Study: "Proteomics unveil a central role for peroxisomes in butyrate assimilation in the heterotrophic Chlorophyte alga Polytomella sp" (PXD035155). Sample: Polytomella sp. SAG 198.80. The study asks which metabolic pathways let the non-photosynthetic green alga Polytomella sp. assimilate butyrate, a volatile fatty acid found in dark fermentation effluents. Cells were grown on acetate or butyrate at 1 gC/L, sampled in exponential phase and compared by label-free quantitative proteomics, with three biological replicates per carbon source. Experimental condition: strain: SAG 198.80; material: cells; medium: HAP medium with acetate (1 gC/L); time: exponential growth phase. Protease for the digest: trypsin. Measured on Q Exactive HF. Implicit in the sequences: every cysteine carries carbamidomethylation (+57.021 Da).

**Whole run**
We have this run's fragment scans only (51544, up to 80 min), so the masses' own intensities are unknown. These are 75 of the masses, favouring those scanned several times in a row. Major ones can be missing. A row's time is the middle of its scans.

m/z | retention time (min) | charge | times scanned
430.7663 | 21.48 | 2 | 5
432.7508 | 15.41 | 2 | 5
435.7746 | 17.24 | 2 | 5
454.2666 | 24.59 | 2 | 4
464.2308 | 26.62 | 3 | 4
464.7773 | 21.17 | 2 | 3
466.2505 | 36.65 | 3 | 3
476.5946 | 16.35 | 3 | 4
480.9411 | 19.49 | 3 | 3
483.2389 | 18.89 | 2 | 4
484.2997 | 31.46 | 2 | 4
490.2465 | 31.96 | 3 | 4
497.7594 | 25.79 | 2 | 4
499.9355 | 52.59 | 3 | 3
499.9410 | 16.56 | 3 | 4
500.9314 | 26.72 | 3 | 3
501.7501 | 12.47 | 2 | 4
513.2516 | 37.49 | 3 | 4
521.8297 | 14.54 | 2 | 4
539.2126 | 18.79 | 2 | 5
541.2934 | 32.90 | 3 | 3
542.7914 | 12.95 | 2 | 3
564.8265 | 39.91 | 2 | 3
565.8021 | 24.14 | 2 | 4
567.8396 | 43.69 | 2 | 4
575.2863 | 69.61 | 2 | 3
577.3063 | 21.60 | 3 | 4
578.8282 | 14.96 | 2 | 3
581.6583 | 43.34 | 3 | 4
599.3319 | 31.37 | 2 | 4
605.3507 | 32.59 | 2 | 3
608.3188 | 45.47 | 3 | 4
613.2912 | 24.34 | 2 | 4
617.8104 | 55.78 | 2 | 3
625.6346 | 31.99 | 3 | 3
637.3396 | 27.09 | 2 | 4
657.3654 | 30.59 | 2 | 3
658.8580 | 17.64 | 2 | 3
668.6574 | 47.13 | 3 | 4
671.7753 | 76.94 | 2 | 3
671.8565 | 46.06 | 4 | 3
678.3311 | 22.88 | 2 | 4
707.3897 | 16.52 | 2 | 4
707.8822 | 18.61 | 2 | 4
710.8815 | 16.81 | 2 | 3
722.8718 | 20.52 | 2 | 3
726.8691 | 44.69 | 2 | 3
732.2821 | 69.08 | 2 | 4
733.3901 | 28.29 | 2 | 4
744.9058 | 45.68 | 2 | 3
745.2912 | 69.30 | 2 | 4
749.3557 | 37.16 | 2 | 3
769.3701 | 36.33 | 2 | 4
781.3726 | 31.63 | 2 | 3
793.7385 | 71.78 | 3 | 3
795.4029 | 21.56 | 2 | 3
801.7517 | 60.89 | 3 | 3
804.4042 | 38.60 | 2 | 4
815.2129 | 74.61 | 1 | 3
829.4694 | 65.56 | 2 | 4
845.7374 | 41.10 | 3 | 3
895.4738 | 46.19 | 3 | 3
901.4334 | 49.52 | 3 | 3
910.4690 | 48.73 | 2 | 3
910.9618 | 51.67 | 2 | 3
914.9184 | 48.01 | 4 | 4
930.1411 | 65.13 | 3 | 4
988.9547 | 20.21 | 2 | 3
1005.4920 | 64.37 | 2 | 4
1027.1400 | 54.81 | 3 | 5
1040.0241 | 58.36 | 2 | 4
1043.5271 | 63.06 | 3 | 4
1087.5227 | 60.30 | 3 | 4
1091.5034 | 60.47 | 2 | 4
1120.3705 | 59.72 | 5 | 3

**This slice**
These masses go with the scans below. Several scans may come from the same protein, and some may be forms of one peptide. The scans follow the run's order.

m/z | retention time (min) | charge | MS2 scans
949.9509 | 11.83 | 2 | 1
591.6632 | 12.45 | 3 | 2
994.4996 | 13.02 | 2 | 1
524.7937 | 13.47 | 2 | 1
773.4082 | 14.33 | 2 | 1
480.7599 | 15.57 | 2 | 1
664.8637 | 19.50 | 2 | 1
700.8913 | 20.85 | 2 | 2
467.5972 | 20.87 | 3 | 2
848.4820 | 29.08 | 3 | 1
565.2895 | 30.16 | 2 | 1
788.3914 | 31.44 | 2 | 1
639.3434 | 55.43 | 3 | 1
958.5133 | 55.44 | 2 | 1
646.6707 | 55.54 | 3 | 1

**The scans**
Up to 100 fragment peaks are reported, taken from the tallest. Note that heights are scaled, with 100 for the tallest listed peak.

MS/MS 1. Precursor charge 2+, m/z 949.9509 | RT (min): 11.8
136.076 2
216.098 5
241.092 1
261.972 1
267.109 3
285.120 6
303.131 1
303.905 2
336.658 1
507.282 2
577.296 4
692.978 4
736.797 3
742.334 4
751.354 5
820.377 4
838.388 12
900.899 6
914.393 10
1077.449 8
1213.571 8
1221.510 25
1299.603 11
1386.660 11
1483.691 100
Peak annotations:
577.296,y5
751.354,y7
838.388,y8
1299.603,y13
1386.660,y14
1483.691,y15
742.334,y15 2+
216.098,b2
303.131,b3
820.377,y8-H2O
285.120,b3-H2O
Best candidate: NTSLPSSSSSLSSSSNTQK, probability 0.90

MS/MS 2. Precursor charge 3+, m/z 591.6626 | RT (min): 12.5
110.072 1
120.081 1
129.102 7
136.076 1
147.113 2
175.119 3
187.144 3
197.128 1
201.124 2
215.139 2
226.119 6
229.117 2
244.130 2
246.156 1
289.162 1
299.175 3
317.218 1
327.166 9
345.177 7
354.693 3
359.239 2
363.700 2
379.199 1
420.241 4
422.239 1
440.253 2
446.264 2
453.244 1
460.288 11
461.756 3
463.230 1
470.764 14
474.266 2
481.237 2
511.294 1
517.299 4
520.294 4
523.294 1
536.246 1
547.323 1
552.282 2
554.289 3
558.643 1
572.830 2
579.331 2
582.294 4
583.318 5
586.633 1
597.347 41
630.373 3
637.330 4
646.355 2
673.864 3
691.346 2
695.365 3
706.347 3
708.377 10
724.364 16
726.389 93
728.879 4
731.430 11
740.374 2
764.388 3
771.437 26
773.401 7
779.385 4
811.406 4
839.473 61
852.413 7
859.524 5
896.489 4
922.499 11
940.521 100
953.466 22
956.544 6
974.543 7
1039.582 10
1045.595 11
Peak annotations:
147.113,y1
317.218,y3
446.264,y4
517.299,y5
630.373,y6
731.430,y7
859.524,y8
974.543,y9
1045.595,y10
523.294,y10 2+
572.830,y11 2+
673.864,y13 2+
773.401,y15 2+
558.643,y16 3+
728.879,b14 2+
129.102,y1-H2O
956.544,y9-H2O
Best candidate: VKAQSDVADKTIAEGIK, probability 0.90

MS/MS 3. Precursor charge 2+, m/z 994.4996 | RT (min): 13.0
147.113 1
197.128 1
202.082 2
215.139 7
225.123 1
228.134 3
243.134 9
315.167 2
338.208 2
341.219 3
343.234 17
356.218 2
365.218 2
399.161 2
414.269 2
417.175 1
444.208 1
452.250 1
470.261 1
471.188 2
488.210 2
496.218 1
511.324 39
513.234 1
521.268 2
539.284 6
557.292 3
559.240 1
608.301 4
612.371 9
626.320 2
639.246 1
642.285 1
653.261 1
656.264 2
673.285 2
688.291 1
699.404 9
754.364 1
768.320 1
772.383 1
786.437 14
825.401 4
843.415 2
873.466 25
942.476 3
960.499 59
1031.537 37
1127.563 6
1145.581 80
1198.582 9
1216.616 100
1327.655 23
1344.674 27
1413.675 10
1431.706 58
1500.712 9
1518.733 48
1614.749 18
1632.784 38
Peak annotations:
147.113,y1
343.234,y3
414.269,y4
511.324,y5
612.371,y6
699.404,y7
786.437,y8
873.466,y9
960.499,y10
1031.537,y11
1145.581,y12
1216.616,y13
1344.674,y14
1431.706,y15
1518.733,y16
1632.784,y17
243.134,b2
356.218,b3
470.261,b4
557.292,b5
772.383,b7
843.415,b8
1127.563,y12-H2O
1327.655,y14-NH3
225.123,b2-H2O
338.208,b3-H2O
452.250,b4-H2O
539.284,b5-H2O
626.320,b6-H2O
215.139,a2
197.128,PV internal
202.082,NS internal
228.134,IN internal
315.167,INS internal
341.219,IIN internal
365.218,PAPV internal
417.175,NSSQ internal
Best candidate: EIINSSQANASSSSTPAPVK, probability 0.99

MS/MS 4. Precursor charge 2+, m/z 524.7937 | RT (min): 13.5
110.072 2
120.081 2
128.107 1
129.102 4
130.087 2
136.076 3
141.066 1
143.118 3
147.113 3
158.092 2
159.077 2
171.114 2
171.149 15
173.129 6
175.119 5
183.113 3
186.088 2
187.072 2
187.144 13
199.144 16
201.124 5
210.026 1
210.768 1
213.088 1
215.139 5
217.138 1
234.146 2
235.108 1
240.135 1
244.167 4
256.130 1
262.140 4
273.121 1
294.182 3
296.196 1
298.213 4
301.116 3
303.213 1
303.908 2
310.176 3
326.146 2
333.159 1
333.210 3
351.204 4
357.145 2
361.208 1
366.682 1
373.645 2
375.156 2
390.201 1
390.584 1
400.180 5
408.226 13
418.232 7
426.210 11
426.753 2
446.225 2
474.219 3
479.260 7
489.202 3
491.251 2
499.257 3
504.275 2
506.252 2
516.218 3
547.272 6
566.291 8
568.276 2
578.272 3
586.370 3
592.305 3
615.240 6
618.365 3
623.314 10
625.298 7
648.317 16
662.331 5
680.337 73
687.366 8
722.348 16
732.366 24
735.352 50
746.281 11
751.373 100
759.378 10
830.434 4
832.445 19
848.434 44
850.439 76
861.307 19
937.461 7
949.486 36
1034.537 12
Peak annotations:
147.113,y1
294.182,y2
351.204,y3
408.226,y4
479.260,y5
566.291,y6
623.314,y7
680.337,y8
751.373,y9
850.439,y10
199.144,b2
298.213,b3
129.102,y1-H2O
130.087,y1-NH3
662.331,y8-H2O
171.149,a2
141.066,SA-H2O internal
143.118,VA-CO internal
159.077,SA internal
171.114,VA internal
186.088,AGG internal
273.121,AGGS internal
333.159,AGGF internal
120.081,imm F
Best candidate: VVVAGGSAGGFK, probability 0.99
Further peaks fit a co-eluting peptide: VTLSTEGVDK/2 at m/z 524.78, with b2 201.124, y2 262.140, y3 361.208, y4 418.232, y5 547.272, y6 648.317, y7 735.352, y8 848.434, y9 949.486

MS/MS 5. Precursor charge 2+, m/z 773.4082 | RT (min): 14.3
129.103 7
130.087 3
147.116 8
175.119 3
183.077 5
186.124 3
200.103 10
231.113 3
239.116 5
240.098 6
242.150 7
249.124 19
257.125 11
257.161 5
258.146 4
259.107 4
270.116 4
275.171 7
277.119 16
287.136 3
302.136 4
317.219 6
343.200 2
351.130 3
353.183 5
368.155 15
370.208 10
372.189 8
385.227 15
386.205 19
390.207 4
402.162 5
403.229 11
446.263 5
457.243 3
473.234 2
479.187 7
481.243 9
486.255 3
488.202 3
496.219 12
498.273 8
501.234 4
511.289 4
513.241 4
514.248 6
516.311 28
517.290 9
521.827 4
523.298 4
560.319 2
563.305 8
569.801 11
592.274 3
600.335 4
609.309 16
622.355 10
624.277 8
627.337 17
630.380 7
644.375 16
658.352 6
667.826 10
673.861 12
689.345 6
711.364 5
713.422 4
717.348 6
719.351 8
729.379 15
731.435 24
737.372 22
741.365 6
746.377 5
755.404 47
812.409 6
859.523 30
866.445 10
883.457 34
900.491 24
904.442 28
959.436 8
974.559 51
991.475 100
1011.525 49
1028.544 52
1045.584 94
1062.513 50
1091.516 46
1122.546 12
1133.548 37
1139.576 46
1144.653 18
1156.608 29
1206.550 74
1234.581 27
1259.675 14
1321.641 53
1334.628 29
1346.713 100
Against scan 2, the neutral mass is about 227.16 Da lighter. The peaks in common include that scan's y5, y6, y7, y8, y9, y10, y10 2+ and y13 2+.
Peak annotations:
147.116,y1
317.219,y3
446.263,y4
517.290,y5
630.380,y6
731.435,y7
859.523,y8
974.559,y9
1045.584,y10
523.298,y10 2+
1144.653,y11
1259.675,y12
1346.713,y13
673.861,y13 2+
200.103,b2
287.136,b3
402.162,b4
501.234,b5
129.103,y1-H2O
130.087,y1-NH3
713.422,y7-H2O
1028.544,y10-NH3
729.379,y14-NH3 2+
183.077,b2-NH3
1011.525,b10-H2O
473.234,a5
302.136,SDV internal
Best candidate: AQSDVADKTIAEGIK, probability 0.99
Further peaks fit a co-eluting peptide: EFLQQQQQIQQK/2 at m/z 773.40, with y2 275.171, b2 277.119, y3 403.229, y4 516.311, y5 644.375, y7 900.491, y9 1156.608

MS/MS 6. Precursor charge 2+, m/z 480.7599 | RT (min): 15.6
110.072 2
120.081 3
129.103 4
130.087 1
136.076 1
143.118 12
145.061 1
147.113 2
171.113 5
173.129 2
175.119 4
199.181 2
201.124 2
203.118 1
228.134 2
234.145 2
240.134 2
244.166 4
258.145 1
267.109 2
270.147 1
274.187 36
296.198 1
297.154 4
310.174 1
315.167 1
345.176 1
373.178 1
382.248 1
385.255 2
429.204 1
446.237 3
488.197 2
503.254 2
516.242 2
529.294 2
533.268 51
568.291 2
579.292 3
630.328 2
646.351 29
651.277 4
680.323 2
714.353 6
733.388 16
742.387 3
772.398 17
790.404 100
Peak annotations:
175.119,y1
274.187,y2
446.237,y4
533.268,y5
646.351,y6
733.388,y7
790.404,y8
171.113,b2
228.134,b3
315.167,b4
516.242,y5-NH3
772.398,y8-H2O
297.154,b4-H2O
143.118,a2
145.061,GS internal
173.129,SI-CO internal
201.124,SI internal
240.134,LGS-H2O internal
258.145,LGS internal
345.176,GSIS internal
Best candidate: GLGSISGDVR, probability 0.99

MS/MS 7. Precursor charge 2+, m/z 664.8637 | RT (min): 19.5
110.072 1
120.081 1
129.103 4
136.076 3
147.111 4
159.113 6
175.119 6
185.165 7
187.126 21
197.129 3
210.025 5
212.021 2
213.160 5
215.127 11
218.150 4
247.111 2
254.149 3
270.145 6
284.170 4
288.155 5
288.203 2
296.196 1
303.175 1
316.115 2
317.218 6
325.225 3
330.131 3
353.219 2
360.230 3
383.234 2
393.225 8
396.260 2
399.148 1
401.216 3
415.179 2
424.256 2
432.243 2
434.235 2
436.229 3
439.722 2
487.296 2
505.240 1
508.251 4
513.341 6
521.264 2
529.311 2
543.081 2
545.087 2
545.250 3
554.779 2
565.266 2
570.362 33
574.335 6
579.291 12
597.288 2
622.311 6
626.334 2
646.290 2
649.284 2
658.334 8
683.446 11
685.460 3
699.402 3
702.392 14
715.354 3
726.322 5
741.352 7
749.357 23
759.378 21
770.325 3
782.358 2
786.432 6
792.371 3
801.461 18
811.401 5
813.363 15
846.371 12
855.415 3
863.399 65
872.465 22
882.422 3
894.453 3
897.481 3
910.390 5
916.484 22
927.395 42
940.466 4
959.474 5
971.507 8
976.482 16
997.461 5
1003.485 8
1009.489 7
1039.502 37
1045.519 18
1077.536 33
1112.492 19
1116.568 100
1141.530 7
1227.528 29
Peak annotations:
175.119,y1
303.175,y2
487.296,y4
574.335,y5
702.392,y6
801.461,y7
916.484,y8
1045.519,y9
1116.568,y10
213.160,b2
185.165,a2
316.115,AED internal
415.179,VAED internal
Best candidate: IVAEDVQSAIQR, probability 0.99

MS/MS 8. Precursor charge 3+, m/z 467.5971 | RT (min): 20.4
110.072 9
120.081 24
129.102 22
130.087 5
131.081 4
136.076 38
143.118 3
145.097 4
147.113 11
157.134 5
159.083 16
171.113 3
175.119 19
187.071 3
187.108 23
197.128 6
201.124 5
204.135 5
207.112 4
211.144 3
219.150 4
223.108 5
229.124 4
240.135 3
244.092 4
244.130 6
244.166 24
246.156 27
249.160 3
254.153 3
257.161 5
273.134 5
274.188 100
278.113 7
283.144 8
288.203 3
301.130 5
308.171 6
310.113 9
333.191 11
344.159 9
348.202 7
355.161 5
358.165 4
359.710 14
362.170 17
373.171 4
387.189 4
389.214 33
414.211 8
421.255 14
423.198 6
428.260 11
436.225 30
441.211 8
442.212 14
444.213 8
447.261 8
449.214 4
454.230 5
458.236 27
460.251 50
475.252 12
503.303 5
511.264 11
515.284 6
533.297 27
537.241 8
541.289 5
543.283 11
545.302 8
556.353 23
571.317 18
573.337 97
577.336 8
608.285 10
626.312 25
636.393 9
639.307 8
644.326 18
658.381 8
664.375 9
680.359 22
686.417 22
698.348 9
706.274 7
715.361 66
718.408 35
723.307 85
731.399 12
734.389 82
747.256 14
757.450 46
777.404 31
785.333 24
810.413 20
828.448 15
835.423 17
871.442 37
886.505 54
Peak annotations:
175.119,y1
274.188,y2
389.214,y3
460.251,y4
573.337,y5
686.417,y6
757.450,y7
886.505,y8
387.189,b4
515.284,b5
644.326,b6
715.361,b7
828.448,b8
257.161,y2-NH3
254.153,b3-H2O
626.312,b6-H2O
145.097,a2
244.166,a3
355.161,DKE-H2O internal
373.171,DKE internal
Best candidate: ATVDKEAILADVR, probability 0.99

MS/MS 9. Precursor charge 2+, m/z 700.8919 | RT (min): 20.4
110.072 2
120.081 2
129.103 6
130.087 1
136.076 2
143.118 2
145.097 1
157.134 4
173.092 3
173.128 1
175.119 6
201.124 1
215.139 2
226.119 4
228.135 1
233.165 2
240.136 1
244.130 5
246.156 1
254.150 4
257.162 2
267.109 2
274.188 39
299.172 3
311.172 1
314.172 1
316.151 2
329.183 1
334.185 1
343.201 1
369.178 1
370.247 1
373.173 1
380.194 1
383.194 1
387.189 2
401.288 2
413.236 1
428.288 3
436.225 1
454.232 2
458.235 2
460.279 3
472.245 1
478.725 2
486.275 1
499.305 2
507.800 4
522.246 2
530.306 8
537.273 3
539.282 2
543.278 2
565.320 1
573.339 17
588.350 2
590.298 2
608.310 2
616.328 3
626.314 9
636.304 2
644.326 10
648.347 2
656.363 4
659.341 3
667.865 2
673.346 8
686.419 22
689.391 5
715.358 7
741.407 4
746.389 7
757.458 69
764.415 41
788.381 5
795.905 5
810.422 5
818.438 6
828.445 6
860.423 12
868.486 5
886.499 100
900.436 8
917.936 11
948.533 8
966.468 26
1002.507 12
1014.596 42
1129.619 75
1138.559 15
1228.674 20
Same neutral mass as scan 8, at another charge and at about the same time. The peaks in common include scan 8's b7, b8, y1, y2, y5, y6, y7 and y8.
Peak annotations:
175.119,y1
274.188,y2
573.339,y5
686.419,y6
757.458,y7
886.499,y8
1014.596,y9
507.800,y9 2+
1129.619,y10
565.320,y10 2+
173.092,b2
387.189,b4
644.326,b6
715.358,b7
828.445,b8
257.162,y2-NH3
868.486,y8-H2O
656.363,y12-H2O 2+
254.150,b3-H2O
369.178,b4-H2O
626.314,b6-H2O
145.097,a2
616.328,a6
173.128,TV-CO internal
201.124,TV internal
244.130,DK internal
311.172,KEA-H2O internal
314.172,EAI internal
316.151,TVD internal
329.183,KEA internal
343.201,VDK internal
373.173,DKE internal
Best candidate: ATVDKEAILADVR, probability 0.99

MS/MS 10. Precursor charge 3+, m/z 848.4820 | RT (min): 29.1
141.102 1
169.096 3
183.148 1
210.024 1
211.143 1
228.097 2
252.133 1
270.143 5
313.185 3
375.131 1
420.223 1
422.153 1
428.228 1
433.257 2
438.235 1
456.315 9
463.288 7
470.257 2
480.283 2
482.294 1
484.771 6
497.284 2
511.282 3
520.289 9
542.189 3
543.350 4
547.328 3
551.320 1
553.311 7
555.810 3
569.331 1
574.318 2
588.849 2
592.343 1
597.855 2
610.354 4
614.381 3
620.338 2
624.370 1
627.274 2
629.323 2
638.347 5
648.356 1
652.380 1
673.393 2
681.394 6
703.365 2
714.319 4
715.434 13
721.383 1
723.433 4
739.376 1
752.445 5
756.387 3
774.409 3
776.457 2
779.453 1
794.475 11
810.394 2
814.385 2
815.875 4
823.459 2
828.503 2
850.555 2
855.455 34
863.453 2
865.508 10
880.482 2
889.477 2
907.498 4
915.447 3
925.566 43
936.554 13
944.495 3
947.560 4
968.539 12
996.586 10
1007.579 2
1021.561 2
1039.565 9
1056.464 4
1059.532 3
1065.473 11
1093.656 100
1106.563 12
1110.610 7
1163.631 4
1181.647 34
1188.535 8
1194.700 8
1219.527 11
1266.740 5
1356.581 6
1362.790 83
Peak annotations:
456.315,y4
543.350,y5
614.381,y6
715.434,y7
828.503,y8
925.566,y9
463.288,y9 2+
996.586,y10
1093.656,y11
547.328,y11 2+
1194.700,y12
597.855,y12 2+
1362.790,y14
756.387,b8
855.455,b9
428.228,b9 2+
968.539,b10
484.771,b10 2+
1039.565,b11
520.289,b11 2+
1110.610,b12
555.810,b12 2+
1181.647,b13
774.409,b17 2+
588.849,y12-H2O 2+
624.370,y13-H2O 2+
673.393,y14-NH3 2+
779.453,y17-H2O 2+
936.554,y20-NH3 2+
228.097,b3-H2O
1021.561,b11-H2O
511.282,b11-H2O 2+
1163.631,b13-H2O
141.102,AP-CO internal
169.096,AP internal
183.148,PI-CO internal
211.143,PI internal
252.133,PAT-H2O internal
270.143,PAT internal
313.185,PSK internal
438.235,PATPA internal
470.257,PITAS internal
482.294,PTVIA internal
610.354,PSKPTV internal
Best candidate: SSAPSKPTVIAAAPATPAPITASPIVK, probability 0.99

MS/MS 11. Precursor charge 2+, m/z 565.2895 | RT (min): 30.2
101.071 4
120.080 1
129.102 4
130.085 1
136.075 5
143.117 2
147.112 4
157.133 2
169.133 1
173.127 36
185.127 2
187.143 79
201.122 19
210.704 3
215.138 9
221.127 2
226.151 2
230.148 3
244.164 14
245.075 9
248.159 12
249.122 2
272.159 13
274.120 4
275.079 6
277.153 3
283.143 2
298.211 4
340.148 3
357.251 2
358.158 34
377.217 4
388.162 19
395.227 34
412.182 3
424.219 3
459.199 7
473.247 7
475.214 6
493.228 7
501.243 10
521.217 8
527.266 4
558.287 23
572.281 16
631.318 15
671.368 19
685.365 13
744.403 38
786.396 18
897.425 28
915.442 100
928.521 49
Peak annotations:
147.112,y1
248.159,y2
395.227,y3
558.287,y4
671.368,y5
786.396,y6
915.442,y7
215.138,b2
459.199,b4
572.281,b5
129.102,y1-H2O
130.085,y1-NH3
230.148,y2-H2O
377.217,y3-H2O
897.425,y7-H2O
187.143,a2
221.127,FT-CO internal
245.075,ED internal
249.122,FT internal
277.153,LY internal
340.148,IED-H2O internal
358.158,IED internal
412.182,YFT internal
424.219,LYF internal
521.217,EDLY internal
120.080,imm F
136.075,imm Y
Best candidate: TIEDLYFTK, probability 0.99
Further peaks fit a co-eluting peptide: TVAILCNIPK/2 at m/z 564.82, with b2 201.122, y2 244.164, b3 272.159, y5 631.318, y6 744.403, y8 928.521

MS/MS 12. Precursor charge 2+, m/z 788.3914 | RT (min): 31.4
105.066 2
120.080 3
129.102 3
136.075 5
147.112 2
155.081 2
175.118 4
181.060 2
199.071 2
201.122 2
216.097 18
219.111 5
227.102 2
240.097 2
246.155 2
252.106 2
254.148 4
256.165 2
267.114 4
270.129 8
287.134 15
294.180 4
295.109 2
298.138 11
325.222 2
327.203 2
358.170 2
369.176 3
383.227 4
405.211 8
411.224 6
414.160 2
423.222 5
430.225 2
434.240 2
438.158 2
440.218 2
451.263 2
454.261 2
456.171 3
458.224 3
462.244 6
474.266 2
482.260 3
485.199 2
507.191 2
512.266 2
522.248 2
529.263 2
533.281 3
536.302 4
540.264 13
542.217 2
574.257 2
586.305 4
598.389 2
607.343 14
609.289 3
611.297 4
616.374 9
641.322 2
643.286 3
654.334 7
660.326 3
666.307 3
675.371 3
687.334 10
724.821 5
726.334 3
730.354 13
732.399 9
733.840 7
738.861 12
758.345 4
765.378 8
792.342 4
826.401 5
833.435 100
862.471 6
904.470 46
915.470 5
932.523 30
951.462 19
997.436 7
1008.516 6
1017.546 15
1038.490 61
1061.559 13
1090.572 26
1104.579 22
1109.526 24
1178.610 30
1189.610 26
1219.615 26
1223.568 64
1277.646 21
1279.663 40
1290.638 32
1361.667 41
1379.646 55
Peak annotations:
175.118,y1
451.263,y3
765.378,y6
951.462,y7
1038.490,y8
1109.526,y9
1223.568,y10
1379.646,y12
738.861,y13 2+
254.148,b3
434.240,y3-NH3
1361.667,y12-H2O
730.354,y13-NH3 2+
136.075,imm Y
Best candidate: VPGVNASWNAEYIR, probability 0.99

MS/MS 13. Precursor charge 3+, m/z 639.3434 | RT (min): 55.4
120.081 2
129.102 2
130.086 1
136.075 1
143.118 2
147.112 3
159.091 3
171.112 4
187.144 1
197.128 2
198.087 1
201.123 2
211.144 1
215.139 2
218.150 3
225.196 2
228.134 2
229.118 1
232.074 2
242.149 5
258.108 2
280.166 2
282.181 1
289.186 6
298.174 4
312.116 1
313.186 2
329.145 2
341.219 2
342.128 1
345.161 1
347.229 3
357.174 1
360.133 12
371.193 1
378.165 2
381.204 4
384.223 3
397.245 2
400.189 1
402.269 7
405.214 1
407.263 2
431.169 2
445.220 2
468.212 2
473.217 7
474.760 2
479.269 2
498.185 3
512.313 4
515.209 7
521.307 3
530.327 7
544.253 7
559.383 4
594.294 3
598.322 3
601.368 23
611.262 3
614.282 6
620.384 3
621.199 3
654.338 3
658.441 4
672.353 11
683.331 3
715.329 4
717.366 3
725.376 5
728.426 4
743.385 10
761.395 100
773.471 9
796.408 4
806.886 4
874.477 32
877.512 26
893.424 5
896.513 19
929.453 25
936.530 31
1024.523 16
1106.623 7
Peak annotations:
147.112,y1
218.150,y2
289.186,y3
402.269,y4
530.327,y5
601.368,y6
761.395,y7
381.204,y7 2+
874.477,y8
215.139,b2
672.353,b6
743.385,b7
929.453,b9
129.102,y1-H2O
130.086,y1-NH3
201.123,y2-NH3
197.128,b2-H2O
298.174,b3-H2O
397.245,b4-H2O
654.338,b6-H2O
725.376,b7-H2O
1024.523,b10-H2O
187.144,a2
228.134,VQ internal
229.118,DL internal
232.074,CA internal
242.149,QI internal
258.108,QE internal
313.186,AQI internal
329.145,QEA internal
357.174,VQE internal
360.133,CAQ internal
371.193,AADL internal
384.223,AQIA internal
473.217,ICAQ internal
Best candidate: ITTVQEAADLICAQIAAK, probability 0.99

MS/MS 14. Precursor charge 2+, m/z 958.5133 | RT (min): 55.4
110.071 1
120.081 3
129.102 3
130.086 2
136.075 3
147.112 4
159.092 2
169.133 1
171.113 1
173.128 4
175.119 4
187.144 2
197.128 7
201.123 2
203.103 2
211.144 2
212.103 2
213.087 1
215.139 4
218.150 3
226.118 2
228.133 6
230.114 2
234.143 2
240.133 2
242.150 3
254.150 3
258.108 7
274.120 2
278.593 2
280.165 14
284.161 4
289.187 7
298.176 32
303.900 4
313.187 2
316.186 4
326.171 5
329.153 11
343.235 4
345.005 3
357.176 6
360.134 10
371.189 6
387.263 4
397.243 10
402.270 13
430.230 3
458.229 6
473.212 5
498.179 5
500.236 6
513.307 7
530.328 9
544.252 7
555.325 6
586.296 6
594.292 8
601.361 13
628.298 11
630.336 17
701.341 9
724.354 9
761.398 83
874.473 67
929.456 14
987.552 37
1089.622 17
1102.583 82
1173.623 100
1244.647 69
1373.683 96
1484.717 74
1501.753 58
Same neutral mass as scan 13, at another charge and at about the same time. Shared peaks include scan 13's y1, y2, y3, y4, y5, y6, y7 and y8.
Peak annotations:
147.112,y1
218.150,y2
289.187,y3
402.270,y4
530.328,y5
601.361,y6
761.398,y7
874.473,y8
987.552,y9
1102.583,y10
1173.623,y11
1244.647,y12
1373.683,y13
1501.753,y14
215.139,b2
316.186,b3
929.456,b9
129.102,y1-H2O
130.086,y1-NH3
201.123,y2-NH3
513.307,y5-NH3
1484.717,y14-NH3
197.128,b2-H2O
298.176,b3-H2O
397.243,b4-H2O
187.144,a2
203.103,TT internal
228.133,VQ internal
230.114,QE-CO internal
242.150,QI internal
258.108,QE internal
274.120,IC internal
313.187,AQI internal
357.176,VQE internal
360.134,CAQ internal
371.189,AADL internal
430.230,TTVQ internal
Best candidate: ITTVQEAADLICAQIAAK, probability 0.99

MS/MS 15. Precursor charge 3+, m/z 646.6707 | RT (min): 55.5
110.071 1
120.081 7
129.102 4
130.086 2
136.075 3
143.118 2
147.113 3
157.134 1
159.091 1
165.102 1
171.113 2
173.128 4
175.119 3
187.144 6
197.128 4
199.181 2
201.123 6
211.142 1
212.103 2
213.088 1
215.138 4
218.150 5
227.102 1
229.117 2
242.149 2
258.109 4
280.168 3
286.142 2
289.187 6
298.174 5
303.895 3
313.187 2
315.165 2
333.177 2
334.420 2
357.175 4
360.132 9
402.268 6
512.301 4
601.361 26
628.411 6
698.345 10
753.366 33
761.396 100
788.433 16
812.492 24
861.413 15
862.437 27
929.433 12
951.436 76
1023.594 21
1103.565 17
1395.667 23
Compared with scan 14, this peptide measures about 21.98 Da heavier. The peaks in common include scan 14's b2, y1, y2, y3, y4, y6 and y7. Shifted by that mass: that scan's b9 to 951.436, y13 to 1395.667.
Peak annotations:
147.113,y1
218.150,y2
289.187,y3
402.268,y4
601.361,y6
761.396,y7
1395.667,y13
698.345,y13 2+
862.437,y16 2+
215.138,b2
951.436,b9
129.102,y1-H2O
130.086,y1-NH3
201.123,y2-NH3
753.366,y14-H2O 2+
197.128,b2-H2O
298.174,b3-H2O
187.144,a2
229.117,DL internal
242.149,QI internal
258.109,AAD internal
313.187,AQI internal
360.132,CAQ internal
Best candidate: ITTVQEAADLICAQIAAK with a sodium ion in place of a proton (+21.982 Da); the site is not settled, probability 0.90

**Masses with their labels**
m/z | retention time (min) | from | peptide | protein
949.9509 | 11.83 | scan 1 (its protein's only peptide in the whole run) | NTSLPSSSSSLSSSSNTQK | Uncharacterized protein (A0A7S0UVR5) (rests on one peptide)
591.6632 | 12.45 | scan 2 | VKAQSDVADKTIAEGIK | Uncharacterized protein (A0A7S0USD0)
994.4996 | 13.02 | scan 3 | EIINSSQANASSSSTPAPVK | Acetyltransferase component of pyruvate dehydrogenase complex (A0A7S0YMC2)
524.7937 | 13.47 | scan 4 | VVVAGGSAGGFK | Acetyltransferase component of pyruvate dehydrogenase complex (A0A7S0YMC2)
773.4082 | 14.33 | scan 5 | AQSDVADKTIAEGIK | Uncharacterized protein (A0A7S0USD0)
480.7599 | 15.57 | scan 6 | GLGSISGDVR | Acetyltransferase component of pyruvate dehydrogenase complex (A0A7S0YMC2)
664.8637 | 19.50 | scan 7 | IVAEDVQSAIQR | Acetyltransferase component of pyruvate dehydrogenase complex (A0A7S0YMC2)
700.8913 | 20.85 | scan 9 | ATVDKEAILADVR | Acyl carrier protein (A6XGU0)
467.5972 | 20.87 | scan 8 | ATVDKEAILADVR | Acyl carrier protein (A6XGU0)
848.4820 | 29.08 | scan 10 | SSAPSKPTVIAAAPATPAPITASPIVK | Acetyltransferase component of pyruvate dehydrogenase complex (A0A7S0YMC2)
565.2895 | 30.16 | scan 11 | TIEDLYFTK | Uncharacterized protein (A0A7S0USD0)
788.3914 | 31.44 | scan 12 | VPGVNASWNAEYIR | Acetyltransferase component of pyruvate dehydrogenase complex (A0A7S0YMC2)
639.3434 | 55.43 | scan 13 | ITTVQEAADLICAQIAAK | Acyl carrier protein (A6XGU0)
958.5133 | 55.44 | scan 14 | ITTVQEAADLICAQIAAK | Acyl carrier protein (A6XGU0)
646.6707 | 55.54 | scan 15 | ITTVQEAADLICAQIAAK with a sodium ion in place of a proton (+21.982 Da) (unlocalised) | Acyl carrier protein (A6XGU0)

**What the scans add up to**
- Scans 2, 5 and 11: 3 peptides of Uncharacterized protein (PPAR00522_LOCUS6700, A0A7S0USD0, Polytomella parva). These scans cover residues 39-47 and 60-76 of its 108 residues.
- Scans 3, 4, 6, 7, 10 and 12: 6 peptides of Acetyltransferase component of pyruvate dehydrogenase complex (PPAR00522_LOCUS18700, A0A7S0YMC2, Polytomella parva). These scans cover residues 263-289, 331-342, 416-435, 453-466, 495-504 and 559-570 of its 610 residues.
- Scans 8, 9, 13, 14 and 15: 2 peptides of Acyl carrier protein (PPAR00522_LOCUS21556, A6XGU0, Polytomella parva). These scans cover residues 44-56 and 110-127 of its 127 residues.